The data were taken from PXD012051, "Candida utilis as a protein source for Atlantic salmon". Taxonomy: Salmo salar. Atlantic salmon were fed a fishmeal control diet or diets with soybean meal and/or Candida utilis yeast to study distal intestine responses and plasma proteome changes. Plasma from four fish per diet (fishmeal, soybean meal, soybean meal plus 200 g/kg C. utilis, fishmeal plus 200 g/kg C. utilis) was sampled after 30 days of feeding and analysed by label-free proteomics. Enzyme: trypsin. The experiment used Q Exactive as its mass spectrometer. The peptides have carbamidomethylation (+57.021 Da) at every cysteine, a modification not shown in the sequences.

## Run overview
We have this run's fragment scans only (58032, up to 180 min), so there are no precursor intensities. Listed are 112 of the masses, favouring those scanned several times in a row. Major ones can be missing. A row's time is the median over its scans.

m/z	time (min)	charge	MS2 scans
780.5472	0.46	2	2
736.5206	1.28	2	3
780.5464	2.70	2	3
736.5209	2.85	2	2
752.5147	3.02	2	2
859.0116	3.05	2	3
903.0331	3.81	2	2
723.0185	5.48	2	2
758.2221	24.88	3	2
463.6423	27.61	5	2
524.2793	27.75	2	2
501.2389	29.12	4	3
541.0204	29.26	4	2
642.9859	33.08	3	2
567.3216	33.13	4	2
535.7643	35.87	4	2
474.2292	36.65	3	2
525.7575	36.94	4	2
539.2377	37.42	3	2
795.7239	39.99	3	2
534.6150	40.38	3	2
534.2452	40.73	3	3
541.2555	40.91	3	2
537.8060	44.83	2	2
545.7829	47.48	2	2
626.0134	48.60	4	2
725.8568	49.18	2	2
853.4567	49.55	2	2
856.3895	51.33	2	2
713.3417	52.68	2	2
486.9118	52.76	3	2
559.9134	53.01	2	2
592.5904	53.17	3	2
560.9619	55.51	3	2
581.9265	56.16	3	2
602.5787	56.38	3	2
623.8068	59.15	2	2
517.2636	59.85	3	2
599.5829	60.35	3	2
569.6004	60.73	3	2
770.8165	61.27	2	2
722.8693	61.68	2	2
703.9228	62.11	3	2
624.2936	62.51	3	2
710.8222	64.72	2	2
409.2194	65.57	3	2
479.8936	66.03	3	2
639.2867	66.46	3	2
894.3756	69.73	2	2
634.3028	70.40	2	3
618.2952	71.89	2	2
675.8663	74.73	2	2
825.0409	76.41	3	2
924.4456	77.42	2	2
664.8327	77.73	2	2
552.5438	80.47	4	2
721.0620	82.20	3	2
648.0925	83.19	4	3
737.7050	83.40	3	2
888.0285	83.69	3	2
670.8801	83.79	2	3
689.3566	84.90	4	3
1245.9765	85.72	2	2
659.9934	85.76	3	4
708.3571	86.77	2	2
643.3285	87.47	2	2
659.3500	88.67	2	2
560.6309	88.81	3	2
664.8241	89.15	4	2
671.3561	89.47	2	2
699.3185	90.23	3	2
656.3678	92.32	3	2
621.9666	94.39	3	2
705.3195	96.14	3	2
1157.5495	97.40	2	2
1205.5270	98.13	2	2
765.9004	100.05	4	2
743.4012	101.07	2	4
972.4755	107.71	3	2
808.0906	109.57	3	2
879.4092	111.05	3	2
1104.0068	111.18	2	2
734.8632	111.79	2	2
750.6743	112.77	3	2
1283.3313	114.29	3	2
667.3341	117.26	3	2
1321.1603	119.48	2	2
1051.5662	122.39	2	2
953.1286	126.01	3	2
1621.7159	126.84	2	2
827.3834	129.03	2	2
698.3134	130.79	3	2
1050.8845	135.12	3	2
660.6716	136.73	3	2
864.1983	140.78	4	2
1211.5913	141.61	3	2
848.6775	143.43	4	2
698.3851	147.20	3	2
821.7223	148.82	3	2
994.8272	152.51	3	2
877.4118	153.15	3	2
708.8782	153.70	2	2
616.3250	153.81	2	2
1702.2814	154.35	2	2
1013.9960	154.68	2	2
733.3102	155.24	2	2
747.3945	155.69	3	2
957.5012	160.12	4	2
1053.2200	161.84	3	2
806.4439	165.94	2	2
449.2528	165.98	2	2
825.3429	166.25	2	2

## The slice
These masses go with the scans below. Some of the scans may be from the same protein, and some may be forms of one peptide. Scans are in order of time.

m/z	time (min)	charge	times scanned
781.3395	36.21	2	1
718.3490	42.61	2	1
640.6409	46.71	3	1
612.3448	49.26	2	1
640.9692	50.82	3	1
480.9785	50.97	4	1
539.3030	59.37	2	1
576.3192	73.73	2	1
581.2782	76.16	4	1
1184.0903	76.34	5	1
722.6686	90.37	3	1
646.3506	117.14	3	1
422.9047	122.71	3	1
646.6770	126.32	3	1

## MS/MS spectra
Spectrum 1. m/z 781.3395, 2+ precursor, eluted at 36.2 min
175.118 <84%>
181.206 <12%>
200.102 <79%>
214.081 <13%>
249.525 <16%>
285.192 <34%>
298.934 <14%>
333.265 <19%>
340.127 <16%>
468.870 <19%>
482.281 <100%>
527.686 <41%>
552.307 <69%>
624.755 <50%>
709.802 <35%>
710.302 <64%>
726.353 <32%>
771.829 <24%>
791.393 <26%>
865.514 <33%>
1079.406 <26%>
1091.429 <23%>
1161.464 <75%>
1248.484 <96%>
Call: not identified

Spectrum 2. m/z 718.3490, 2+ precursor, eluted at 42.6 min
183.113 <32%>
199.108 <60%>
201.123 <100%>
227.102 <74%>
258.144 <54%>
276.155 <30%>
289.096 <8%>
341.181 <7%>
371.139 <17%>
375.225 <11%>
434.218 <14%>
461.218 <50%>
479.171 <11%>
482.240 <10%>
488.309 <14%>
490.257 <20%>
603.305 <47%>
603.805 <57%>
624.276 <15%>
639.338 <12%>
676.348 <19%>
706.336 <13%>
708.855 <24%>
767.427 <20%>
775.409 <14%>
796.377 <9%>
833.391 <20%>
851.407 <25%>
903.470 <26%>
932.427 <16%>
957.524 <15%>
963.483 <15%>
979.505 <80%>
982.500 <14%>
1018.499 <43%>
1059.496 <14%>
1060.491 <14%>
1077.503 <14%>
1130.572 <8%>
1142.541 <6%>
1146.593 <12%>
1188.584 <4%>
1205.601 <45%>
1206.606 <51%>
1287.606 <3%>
Call: no peptide assigned
Some peaks fit a peptide that may have been co-isolated: TSVKDQVIEMQR, charge 2, m/z 717.37; its peaks: y3+ 434.218, y5+ 676.348, y6+ 775.409, y7+ 903.470, y8+ 1018.499, y9+ 1146.593

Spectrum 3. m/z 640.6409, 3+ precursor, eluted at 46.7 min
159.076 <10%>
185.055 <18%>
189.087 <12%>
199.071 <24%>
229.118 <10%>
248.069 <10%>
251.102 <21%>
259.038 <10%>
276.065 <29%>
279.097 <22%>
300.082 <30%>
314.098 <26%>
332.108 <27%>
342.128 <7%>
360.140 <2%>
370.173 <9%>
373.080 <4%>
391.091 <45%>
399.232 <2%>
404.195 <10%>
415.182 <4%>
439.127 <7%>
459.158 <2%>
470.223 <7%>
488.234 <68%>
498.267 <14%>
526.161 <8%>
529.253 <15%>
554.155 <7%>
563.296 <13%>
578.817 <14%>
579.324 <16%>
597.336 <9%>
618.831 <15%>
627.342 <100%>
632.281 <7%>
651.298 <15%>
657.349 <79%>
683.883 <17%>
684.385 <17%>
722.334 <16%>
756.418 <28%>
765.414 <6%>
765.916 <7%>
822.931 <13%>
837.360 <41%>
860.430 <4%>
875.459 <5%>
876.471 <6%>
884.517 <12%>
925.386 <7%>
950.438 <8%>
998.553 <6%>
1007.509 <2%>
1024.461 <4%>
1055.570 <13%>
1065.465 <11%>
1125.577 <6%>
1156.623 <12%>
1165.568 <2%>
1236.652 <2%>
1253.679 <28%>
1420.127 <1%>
Call: DCDYLPTGNKVPRPCK (confident, 99%)
What each peak is: [(159.076, "TG internal"), (248.069, "a2+"), (251.102, "DY-CO internal"), (276.065, "b2+"), (279.097, "DY internal"), (370.173, "PTGN internal"), (373.080, "b3-H2O+"), (391.091, "b3+"), (399.232, "GNKV internal"), (404.195, "y3+"), (439.127, "CDY internal"), (498.267, "PTGNK internal"), (526.161, "a4+"), (554.155, "b4+"), (578.817, "y10++"), (579.324, "y10++ iso1"), (597.336, "PTGNKV internal"), (618.831, "y11-NH3++"), (627.342, "y11++"), (632.281, "b11++"), (657.349, "y5+"), (683.883, "y12++"), (684.385, "y12++ iso1"), (756.418, "y6+"), (765.414, "y13++"), (765.916, "y13++ iso1"), (822.931, "y14++"), (884.517, "y7+"), (998.553, "y8+"), (1055.570, "y9+"), (1156.623, "y10+"), (1236.652, "y11-NH3+"), (1253.679, "y11+")]
Looks chimeric with: DTDIDAYPDEK, charge 2, m/z 641.28; its peaks: b3+ 332.108, y4+ 488.234, y5+ 651.298, y6+ 722.334, y7+ 837.360, y9+ 1065.465

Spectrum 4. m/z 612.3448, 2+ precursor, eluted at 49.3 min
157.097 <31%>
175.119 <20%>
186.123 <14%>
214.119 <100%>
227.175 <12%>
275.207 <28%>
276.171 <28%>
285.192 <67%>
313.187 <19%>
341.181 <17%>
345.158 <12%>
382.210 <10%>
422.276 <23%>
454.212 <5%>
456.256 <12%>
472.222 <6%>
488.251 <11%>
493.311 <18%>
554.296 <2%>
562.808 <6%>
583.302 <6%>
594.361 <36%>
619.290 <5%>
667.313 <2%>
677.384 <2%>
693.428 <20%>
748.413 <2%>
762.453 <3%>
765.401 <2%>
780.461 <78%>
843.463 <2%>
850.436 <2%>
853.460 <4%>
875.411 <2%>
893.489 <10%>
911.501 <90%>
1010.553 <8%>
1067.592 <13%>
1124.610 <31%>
Call: VNVFDNLFKK (confident, 98%)
What each peak is: [(186.123, "a2+"), (214.119, "b2+"), (275.207, "y2+"), (276.171, "FK internal"), (285.192, "a3+"), (313.187, "b3+"), (422.276, "y3+"), (456.256, "y7++"), (554.296, "y9-NH3++"), (562.808, "y9++"), (893.489, "y7-H2O+"), (911.501, "y7+"), (1124.610, "y9+")]

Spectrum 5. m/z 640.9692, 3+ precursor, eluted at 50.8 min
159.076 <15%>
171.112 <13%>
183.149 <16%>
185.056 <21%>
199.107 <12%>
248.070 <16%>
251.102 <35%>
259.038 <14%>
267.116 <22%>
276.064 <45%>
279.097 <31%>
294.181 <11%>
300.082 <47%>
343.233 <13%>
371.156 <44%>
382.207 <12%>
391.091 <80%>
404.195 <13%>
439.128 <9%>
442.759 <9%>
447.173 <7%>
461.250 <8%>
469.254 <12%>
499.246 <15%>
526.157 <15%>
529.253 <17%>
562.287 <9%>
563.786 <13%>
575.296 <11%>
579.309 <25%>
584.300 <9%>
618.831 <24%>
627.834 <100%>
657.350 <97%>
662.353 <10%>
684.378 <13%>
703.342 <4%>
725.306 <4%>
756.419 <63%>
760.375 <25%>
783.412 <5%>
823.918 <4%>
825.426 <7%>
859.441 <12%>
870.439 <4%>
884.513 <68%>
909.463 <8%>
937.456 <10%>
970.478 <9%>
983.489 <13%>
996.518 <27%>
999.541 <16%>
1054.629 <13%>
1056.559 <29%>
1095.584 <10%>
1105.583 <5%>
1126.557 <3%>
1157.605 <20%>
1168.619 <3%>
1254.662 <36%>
Against scan 3, this peptide measures about 0.98 Da heavier. The peaks in common include scan 3's b2+, b3+, y3+, y5+, y6+ and y7+. Shifted by that mass, divided by the ion's charge: that scan's y8+ to 999.541, y9+ to 1056.559, y10+ to 1157.605, y10++ to 579.309, y11+ to 1254.662.
Call: DCDYLPTGN[Deamidated]KVPRPCK (confident, 99%)
What each peak is: [(159.076, "TG internal"), (171.112, "PT-CO internal"), (199.107, "PT internal"), (248.070, "a2+"), (251.102, "DY-CO internal"), (276.064, "b2+"), (279.097, "DY internal"), (371.156, "PTGN[Deamidated] internal"), (391.091, "b3+"), (404.195, "y3+"), (439.128, "CDY internal"), (442.759, "y7++"), (579.309, "y10++"), (618.831, "y11-H2O++"), (627.834, "y11++"), (657.350, "y5+"), (684.378, "y12++"), (756.419, "y6+"), (884.513, "y7+"), (999.541, "y8+"), (1056.559, "y9+"), (1157.605, "y10+"), (1254.662, "y11+")]

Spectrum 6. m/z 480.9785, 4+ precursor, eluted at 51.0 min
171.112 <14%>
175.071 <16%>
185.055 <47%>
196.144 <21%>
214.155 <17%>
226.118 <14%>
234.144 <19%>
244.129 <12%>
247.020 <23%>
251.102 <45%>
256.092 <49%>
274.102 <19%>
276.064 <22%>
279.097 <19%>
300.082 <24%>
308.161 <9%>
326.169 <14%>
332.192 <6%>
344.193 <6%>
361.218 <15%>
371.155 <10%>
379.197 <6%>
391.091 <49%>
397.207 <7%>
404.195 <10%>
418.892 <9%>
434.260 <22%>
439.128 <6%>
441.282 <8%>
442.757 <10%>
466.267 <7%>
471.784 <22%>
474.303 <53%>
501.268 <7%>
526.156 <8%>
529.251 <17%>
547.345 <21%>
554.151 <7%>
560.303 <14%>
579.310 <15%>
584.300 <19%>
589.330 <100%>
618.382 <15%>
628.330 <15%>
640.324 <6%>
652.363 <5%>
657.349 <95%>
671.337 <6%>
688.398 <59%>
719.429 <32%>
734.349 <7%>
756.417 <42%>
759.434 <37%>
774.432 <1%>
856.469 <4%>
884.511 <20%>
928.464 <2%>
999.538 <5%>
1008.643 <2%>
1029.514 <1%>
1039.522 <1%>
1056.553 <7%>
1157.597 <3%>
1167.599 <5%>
The same neutral mass as scan 5, in a different charge state and at about the same time. Shared peaks include that scan's y5+, y6+, y7+, y7++, y8+, y9+, y10+ and y10++.
Call: DCDYLPTGN[Deamidated]KVPRPCK (confident, 99%)
What each peak is: [(256.092, "TGN[Deamidated]-H2O internal"), (274.102, "TGN[Deamidated] internal"), (276.064, "b2+"), (371.155, "PTGN[Deamidated] internal"), (391.091, "b3+"), (404.195, "y3+"), (418.892, "y11+++"), (439.128, "CDY internal"), (442.757, "y7++"), (526.156, "a4+"), (554.151, "b4+"), (579.310, "y10++"), (640.324, "y5-NH3+"), (657.349, "y5+"), (756.417, "y6+"), (884.511, "y7+"), (999.538, "y8+"), (1039.522, "y9-NH3+"), (1056.553, "y9+"), (1157.597, "y10+")]

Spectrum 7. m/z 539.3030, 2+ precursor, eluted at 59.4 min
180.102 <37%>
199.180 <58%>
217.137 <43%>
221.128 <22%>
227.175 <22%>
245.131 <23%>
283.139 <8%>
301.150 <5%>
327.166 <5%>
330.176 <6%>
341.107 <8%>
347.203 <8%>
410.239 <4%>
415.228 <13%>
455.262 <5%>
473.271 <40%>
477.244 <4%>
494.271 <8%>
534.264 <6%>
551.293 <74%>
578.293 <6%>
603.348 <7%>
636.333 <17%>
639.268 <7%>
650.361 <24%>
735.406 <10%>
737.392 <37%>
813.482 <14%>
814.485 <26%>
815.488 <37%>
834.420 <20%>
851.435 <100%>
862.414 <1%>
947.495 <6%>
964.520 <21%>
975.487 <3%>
Call: ILNSVGFATR (confident, 99%)
What each peak is: [(199.180, "a2+"), (227.175, "b2+"), (283.139, "NSV-H2O internal"), (301.150, "NSV internal"), (330.176, "y3-NH3+"), (347.203, "y3+"), (410.239, "b4-H2O+"), (477.244, "y4-NH3+"), (494.271, "y4+"), (534.264, "y5-NH3+"), (551.293, "y5+"), (650.361, "y6+"), (737.392, "y7+"), (851.435, "y8+"), (947.495, "y9-NH3+"), (964.520, "y9+")]

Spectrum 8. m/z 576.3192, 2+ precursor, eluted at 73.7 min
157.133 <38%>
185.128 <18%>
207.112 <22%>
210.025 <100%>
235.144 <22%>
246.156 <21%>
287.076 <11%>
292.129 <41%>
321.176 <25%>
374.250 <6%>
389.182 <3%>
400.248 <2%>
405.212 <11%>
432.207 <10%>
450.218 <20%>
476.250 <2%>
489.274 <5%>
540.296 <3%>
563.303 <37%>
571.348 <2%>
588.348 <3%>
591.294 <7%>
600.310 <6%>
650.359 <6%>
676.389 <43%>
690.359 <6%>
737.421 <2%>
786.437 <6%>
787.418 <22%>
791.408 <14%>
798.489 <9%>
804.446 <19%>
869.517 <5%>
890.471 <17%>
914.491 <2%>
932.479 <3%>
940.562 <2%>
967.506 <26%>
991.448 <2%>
Call: ALYQILESSK (confident, 99%)
What each peak is: [(157.133, "a2+"), (185.128, "b2+"), (292.129, "YQ internal"), (321.176, "y3+"), (405.212, "LYQ internal"), (432.207, "y4-H2O+"), (450.218, "y4+"), (476.250, "b4+"), (563.303, "y5+"), (676.389, "y6+"), (786.437, "y7-H2O+"), (787.418, "y7-NH3+"), (804.446, "y7+"), (967.506, "y8+")]

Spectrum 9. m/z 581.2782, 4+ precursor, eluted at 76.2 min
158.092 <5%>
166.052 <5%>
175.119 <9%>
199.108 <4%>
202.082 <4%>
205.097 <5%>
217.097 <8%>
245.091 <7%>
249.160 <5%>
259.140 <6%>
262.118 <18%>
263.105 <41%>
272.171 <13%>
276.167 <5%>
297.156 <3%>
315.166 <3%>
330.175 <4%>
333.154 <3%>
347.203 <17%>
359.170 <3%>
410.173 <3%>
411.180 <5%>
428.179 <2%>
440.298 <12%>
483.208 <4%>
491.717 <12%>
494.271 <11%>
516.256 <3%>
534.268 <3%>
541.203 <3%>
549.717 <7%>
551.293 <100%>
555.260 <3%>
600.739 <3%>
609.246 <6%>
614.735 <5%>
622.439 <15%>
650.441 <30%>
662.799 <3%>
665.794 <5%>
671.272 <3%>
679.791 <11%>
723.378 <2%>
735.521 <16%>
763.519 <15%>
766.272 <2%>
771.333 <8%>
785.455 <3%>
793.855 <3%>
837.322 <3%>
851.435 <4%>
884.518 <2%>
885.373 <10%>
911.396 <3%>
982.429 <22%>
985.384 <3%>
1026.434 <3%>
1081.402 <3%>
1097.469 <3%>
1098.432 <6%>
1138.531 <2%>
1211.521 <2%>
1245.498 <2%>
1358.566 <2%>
Against scan 7, this peptide measures about 1244.49 Da heavier. The peaks in common include scan 7's y3+, y4+, y5+ and y8+.
Call: FNADSDSSHHFILNSVGFATR (confident, 99%)
What each peak is: [(158.092, "y1-NH3+"), (175.119, "y1+"), (202.082, "NS internal"), (205.097, "GF internal"), (245.091, "b2-NH3+"), (259.140, "y2-NH3+"), (262.118, "b2+"), (276.167, "y2+"), (297.156, "LNS-H2O internal"), (315.166, "LNS internal"), (330.175, "y3-NH3+"), (333.154, "b3+"), (347.203, "y3+"), (494.271, "y4+"), (534.268, "y5-NH3+"), (541.203, "b10-NH3++"), (549.717, "b10++"), (551.293, "y5+"), (614.735, "b11-NH3++"), (671.272, "b12-NH3++"), (679.791, "b12++"), (851.435, "y8+"), (1081.402, "b10-NH3+"), (1098.432, "b10+"), (1245.498, "b11+"), (1358.566, "b12+")]

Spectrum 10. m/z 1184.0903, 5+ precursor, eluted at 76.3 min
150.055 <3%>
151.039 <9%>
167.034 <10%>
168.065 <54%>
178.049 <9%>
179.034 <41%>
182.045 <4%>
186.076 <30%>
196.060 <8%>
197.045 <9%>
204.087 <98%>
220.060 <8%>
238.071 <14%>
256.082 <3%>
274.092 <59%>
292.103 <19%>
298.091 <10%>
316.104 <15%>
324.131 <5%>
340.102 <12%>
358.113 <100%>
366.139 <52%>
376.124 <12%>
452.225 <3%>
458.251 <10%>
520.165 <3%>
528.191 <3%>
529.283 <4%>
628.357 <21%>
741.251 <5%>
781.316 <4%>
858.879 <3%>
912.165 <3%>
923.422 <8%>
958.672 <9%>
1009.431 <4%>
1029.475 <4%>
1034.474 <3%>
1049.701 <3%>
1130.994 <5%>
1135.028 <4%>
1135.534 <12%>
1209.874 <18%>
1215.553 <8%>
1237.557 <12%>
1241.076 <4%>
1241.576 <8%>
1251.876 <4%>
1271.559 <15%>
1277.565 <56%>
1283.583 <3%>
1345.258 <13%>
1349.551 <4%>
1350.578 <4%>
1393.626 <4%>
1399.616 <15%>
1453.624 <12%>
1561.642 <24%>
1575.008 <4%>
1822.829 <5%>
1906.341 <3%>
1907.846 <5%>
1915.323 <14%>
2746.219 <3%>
Call: ADHKELNDECHPDPDVELAHCNSTVDVAPWR, glycosylated (about 2288 Da of glycan, composition uncertain), taking the precursor as the M+2 isotope peak (fairly confident, 90%)
What each peak is: [(168.065, "HexNAc-2H2O oxonium"), (186.076, "HexNAc-H2O oxonium"), (204.087, "HexNAc oxonium"), (274.092, "NeuAc-H2O oxonium"), (292.103, "NeuAc oxonium"), (324.131, "b3+"), (366.139, "HexHexNAc oxonium"), (452.225, "b4+"), (458.251, "y3+"), (528.191, "Hex2HexNAc oxonium"), (529.283, "y4+"), (628.357, "y5+"), (781.316, "b13++"), (923.422, "b8+"), (1349.551, "b11+"), (1393.626, "Y2+Fuc+++"), (1561.642, "b13+"), (1915.323, "Y1++")]

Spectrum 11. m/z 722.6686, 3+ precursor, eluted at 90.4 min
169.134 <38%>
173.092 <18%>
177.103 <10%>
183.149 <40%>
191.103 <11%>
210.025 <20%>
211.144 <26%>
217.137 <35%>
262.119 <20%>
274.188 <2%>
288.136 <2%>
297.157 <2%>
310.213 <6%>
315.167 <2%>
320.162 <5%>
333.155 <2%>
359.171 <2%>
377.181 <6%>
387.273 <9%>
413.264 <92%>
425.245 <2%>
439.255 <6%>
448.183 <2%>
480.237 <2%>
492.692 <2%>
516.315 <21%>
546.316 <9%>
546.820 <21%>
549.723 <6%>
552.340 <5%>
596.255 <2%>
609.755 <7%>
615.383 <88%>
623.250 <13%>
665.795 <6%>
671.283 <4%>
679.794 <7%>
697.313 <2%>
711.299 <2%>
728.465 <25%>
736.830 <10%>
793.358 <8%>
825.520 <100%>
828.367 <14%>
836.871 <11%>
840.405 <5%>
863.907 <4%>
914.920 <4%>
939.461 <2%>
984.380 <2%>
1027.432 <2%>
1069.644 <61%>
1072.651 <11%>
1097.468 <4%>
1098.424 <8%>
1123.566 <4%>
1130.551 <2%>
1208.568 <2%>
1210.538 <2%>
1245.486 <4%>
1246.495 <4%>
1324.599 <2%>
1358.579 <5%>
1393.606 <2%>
Against scan 9, the neutral mass is about 156.10 Da lighter. Shared peaks include that scan's b2+, b3+, b10+, b11+, b12+ and b12++. Shifted by that mass: that scan's y3+ to 191.103 (y2+ here).
Call: FNADSDSSHHFILNSVGFAT (confident, 99%)
What each peak is: [(173.092, "y2-H2O+"), (191.103, "y2+"), (262.119, "b2+"), (320.162, "y3-H2O+"), (333.155, "b3+"), (377.181, "y4-H2O+"), (448.183, "b4+"), (623.250, "b11++"), (671.283, "b12-NH3++"), (679.794, "b12++"), (793.358, "b14++"), (828.367, "b15-NH3++"), (836.871, "b15++"), (914.920, "b17++"), (1098.424, "b10+"), (1245.486, "b11+"), (1246.495, "b11+ iso1"), (1358.579, "b12+")]

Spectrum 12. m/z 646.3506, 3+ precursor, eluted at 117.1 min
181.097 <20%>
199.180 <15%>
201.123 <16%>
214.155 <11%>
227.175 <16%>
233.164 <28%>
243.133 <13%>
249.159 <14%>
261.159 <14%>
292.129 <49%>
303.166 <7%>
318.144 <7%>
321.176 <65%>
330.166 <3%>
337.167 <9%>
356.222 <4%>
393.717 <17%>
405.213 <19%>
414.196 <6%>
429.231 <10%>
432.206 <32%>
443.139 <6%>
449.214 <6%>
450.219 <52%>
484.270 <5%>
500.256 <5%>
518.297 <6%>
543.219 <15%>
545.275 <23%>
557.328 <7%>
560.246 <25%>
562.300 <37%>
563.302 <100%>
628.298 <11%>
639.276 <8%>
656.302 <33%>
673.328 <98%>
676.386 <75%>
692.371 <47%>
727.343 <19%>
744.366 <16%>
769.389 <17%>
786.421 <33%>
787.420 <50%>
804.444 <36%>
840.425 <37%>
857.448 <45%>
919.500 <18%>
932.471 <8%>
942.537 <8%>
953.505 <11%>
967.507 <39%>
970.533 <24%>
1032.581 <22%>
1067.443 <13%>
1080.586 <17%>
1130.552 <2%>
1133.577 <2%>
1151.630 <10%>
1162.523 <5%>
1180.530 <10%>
Against scan 8, the neutral mass is about 785.41 Da heavier. Shared peaks include that scan's y3+, y4+, y5+, y6+, y7+ and y8+. Moved by the same mass: that scan's b2+ to 970.533 (b9+ here).
Call: LPYGNQLALYQILESSK (confident, 99%)
What each peak is: [(199.180, "IL-CO internal"), (227.175, "IL internal"), (243.133, "LE internal"), (292.129, "YQ internal"), (303.166, "y3-H2O+"), (318.144, "PYG internal"), (321.176, "y3+"), (330.166, "LES internal"), (393.717, "y7-H2O++"), (405.213, "LYQ internal"), (432.206, "y4-H2O+"), (450.219, "y4+"), (518.297, "LYQI internal"), (545.275, "b5+"), (560.246, "PYGNQ internal"), (563.302, "y5+"), (656.302, "b6-NH3+"), (673.328, "b6+"), (676.386, "y6+"), (769.389, "b7-NH3+"), (787.420, "y7-NH3+"), (804.444, "y7+"), (840.425, "b8-NH3+"), (857.448, "b8+"), (942.537, "a9+"), (953.505, "b9-NH3+"), (967.507, "y8+"), (970.533, "b9+"), (1080.586, "y9+"), (1151.630, "y10+")]

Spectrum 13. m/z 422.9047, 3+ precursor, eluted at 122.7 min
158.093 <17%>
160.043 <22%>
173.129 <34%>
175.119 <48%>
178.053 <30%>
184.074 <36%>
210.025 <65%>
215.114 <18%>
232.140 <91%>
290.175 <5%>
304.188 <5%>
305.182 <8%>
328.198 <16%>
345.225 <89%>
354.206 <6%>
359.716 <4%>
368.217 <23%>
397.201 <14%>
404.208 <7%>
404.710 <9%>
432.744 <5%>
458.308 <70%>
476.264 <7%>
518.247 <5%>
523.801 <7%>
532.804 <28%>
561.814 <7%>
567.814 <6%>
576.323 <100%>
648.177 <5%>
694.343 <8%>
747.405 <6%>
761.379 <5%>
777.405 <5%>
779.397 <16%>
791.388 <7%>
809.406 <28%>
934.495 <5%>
Call: HPFAIENIIGR (leaning, 75%)
What each peak is: [(158.093, "y1-NH3+"), (175.119, "y1+"), (215.114, "y2-NH3+"), (232.140, "y2+"), (328.198, "y3-NH3+"), (345.225, "y3+"), (458.308, "y4+"), (791.388, "b7-H2O+")]

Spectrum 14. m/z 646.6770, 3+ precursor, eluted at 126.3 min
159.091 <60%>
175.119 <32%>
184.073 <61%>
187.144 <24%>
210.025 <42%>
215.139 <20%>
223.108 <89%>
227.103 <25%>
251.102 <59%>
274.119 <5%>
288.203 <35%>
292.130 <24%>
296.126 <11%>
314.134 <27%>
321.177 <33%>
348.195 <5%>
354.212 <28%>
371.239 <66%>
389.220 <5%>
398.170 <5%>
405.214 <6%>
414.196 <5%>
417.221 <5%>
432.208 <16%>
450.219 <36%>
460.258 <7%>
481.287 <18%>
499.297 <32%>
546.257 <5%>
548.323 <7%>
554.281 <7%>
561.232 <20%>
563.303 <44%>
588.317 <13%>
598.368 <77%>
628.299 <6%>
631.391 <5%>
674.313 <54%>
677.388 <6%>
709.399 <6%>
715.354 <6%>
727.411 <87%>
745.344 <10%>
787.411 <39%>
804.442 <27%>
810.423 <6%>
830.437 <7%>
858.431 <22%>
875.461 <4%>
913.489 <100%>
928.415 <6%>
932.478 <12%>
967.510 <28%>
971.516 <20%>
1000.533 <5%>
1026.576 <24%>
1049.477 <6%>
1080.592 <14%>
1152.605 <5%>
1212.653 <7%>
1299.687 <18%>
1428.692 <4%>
Relative to scan 12, this peptide measures about 0.98 Da heavier. The peaks in common include that scan's y3+, y4+, y5+, y7+, y8+ and y9+. Moved by the same mass: scan 12's b5+ to 546.257, b6+ to 674.313, b8+ to 858.431, b9+ to 971.516.
Call: LPYGN[Deamidated]QLALYQILESSK (fairly confident, 90%); or LPYGNQ[Deamidated]LALYQILESSK (doubtful, 5%)
The site of the modification is ambiguous.
What each peak is for the first candidate: [(321.177, "y3+"), (405.214, "LYQ internal"), (414.196, "GN[Deamidated]QL internal"), (432.208, "y4-H2O+"), (450.219, "y4+"), (546.257, "b5+"), (561.232, "PYGN[Deamidated]Q internal"), (563.303, "y5+"), (674.313, "b6+"), (804.442, "y7+"), (830.437, "a8+"), (858.431, "b8+"), (967.510, "y8+"), (971.516, "b9+"), (1080.592, "y9+")]

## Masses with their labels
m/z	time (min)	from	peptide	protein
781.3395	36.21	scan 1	unknown	-
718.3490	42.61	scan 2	unknown	-
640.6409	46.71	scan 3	DCDYLPTGNKVPRPCK	LOC106584303
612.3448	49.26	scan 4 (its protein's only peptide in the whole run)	VNVFDNLFKK	Neurofilament heavy polypeptide isoform X1 (A0A1S3LKT6) (rests on one peptide)
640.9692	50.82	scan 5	DCDYLPTGN[Deamidated]KVPRPCK	LOC106584303
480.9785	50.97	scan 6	DCDYLPTGN[Deamidated]KVPRPCK	LOC106584303
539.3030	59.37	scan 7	ILNSVGFATR	LOC106584303
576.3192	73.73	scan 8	ALYQILESSK	LOC106584303
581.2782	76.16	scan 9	FNADSDSSHHFILNSVGFATR	LOC106584303
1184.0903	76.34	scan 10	ADHKELNDECHPDPDVELAHCNSTVDVAPWR with an N-glycan of about 2288 Da, composition not settled, taking the precursor as the M+2 isotope peak	LOC106584303
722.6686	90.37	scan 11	FNADSDSSHHFILNSVGFAT	LOC106584303
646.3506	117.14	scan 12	LPYGNQLALYQILESSK	LOC106584303
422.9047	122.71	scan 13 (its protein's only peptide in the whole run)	HPFAIENIIGR (uncertain)	Forkhead box protein B2 (A0A1S3PIQ9), if the peptide is right (rests on one peptide)
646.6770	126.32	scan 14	LPYGN[Deamidated]QLALYQILESSK (site uncertain)	LOC106584303

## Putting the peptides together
- Scans 3, 5, 6, 7, 8, 9, 10, 11, 12 and 14: 7 peptides of Kininogen (LOC106584303, A0A1S3PBB7). These scans cover residues 55-71, 101-116, 172-192 and 214-244 of its 375 residues.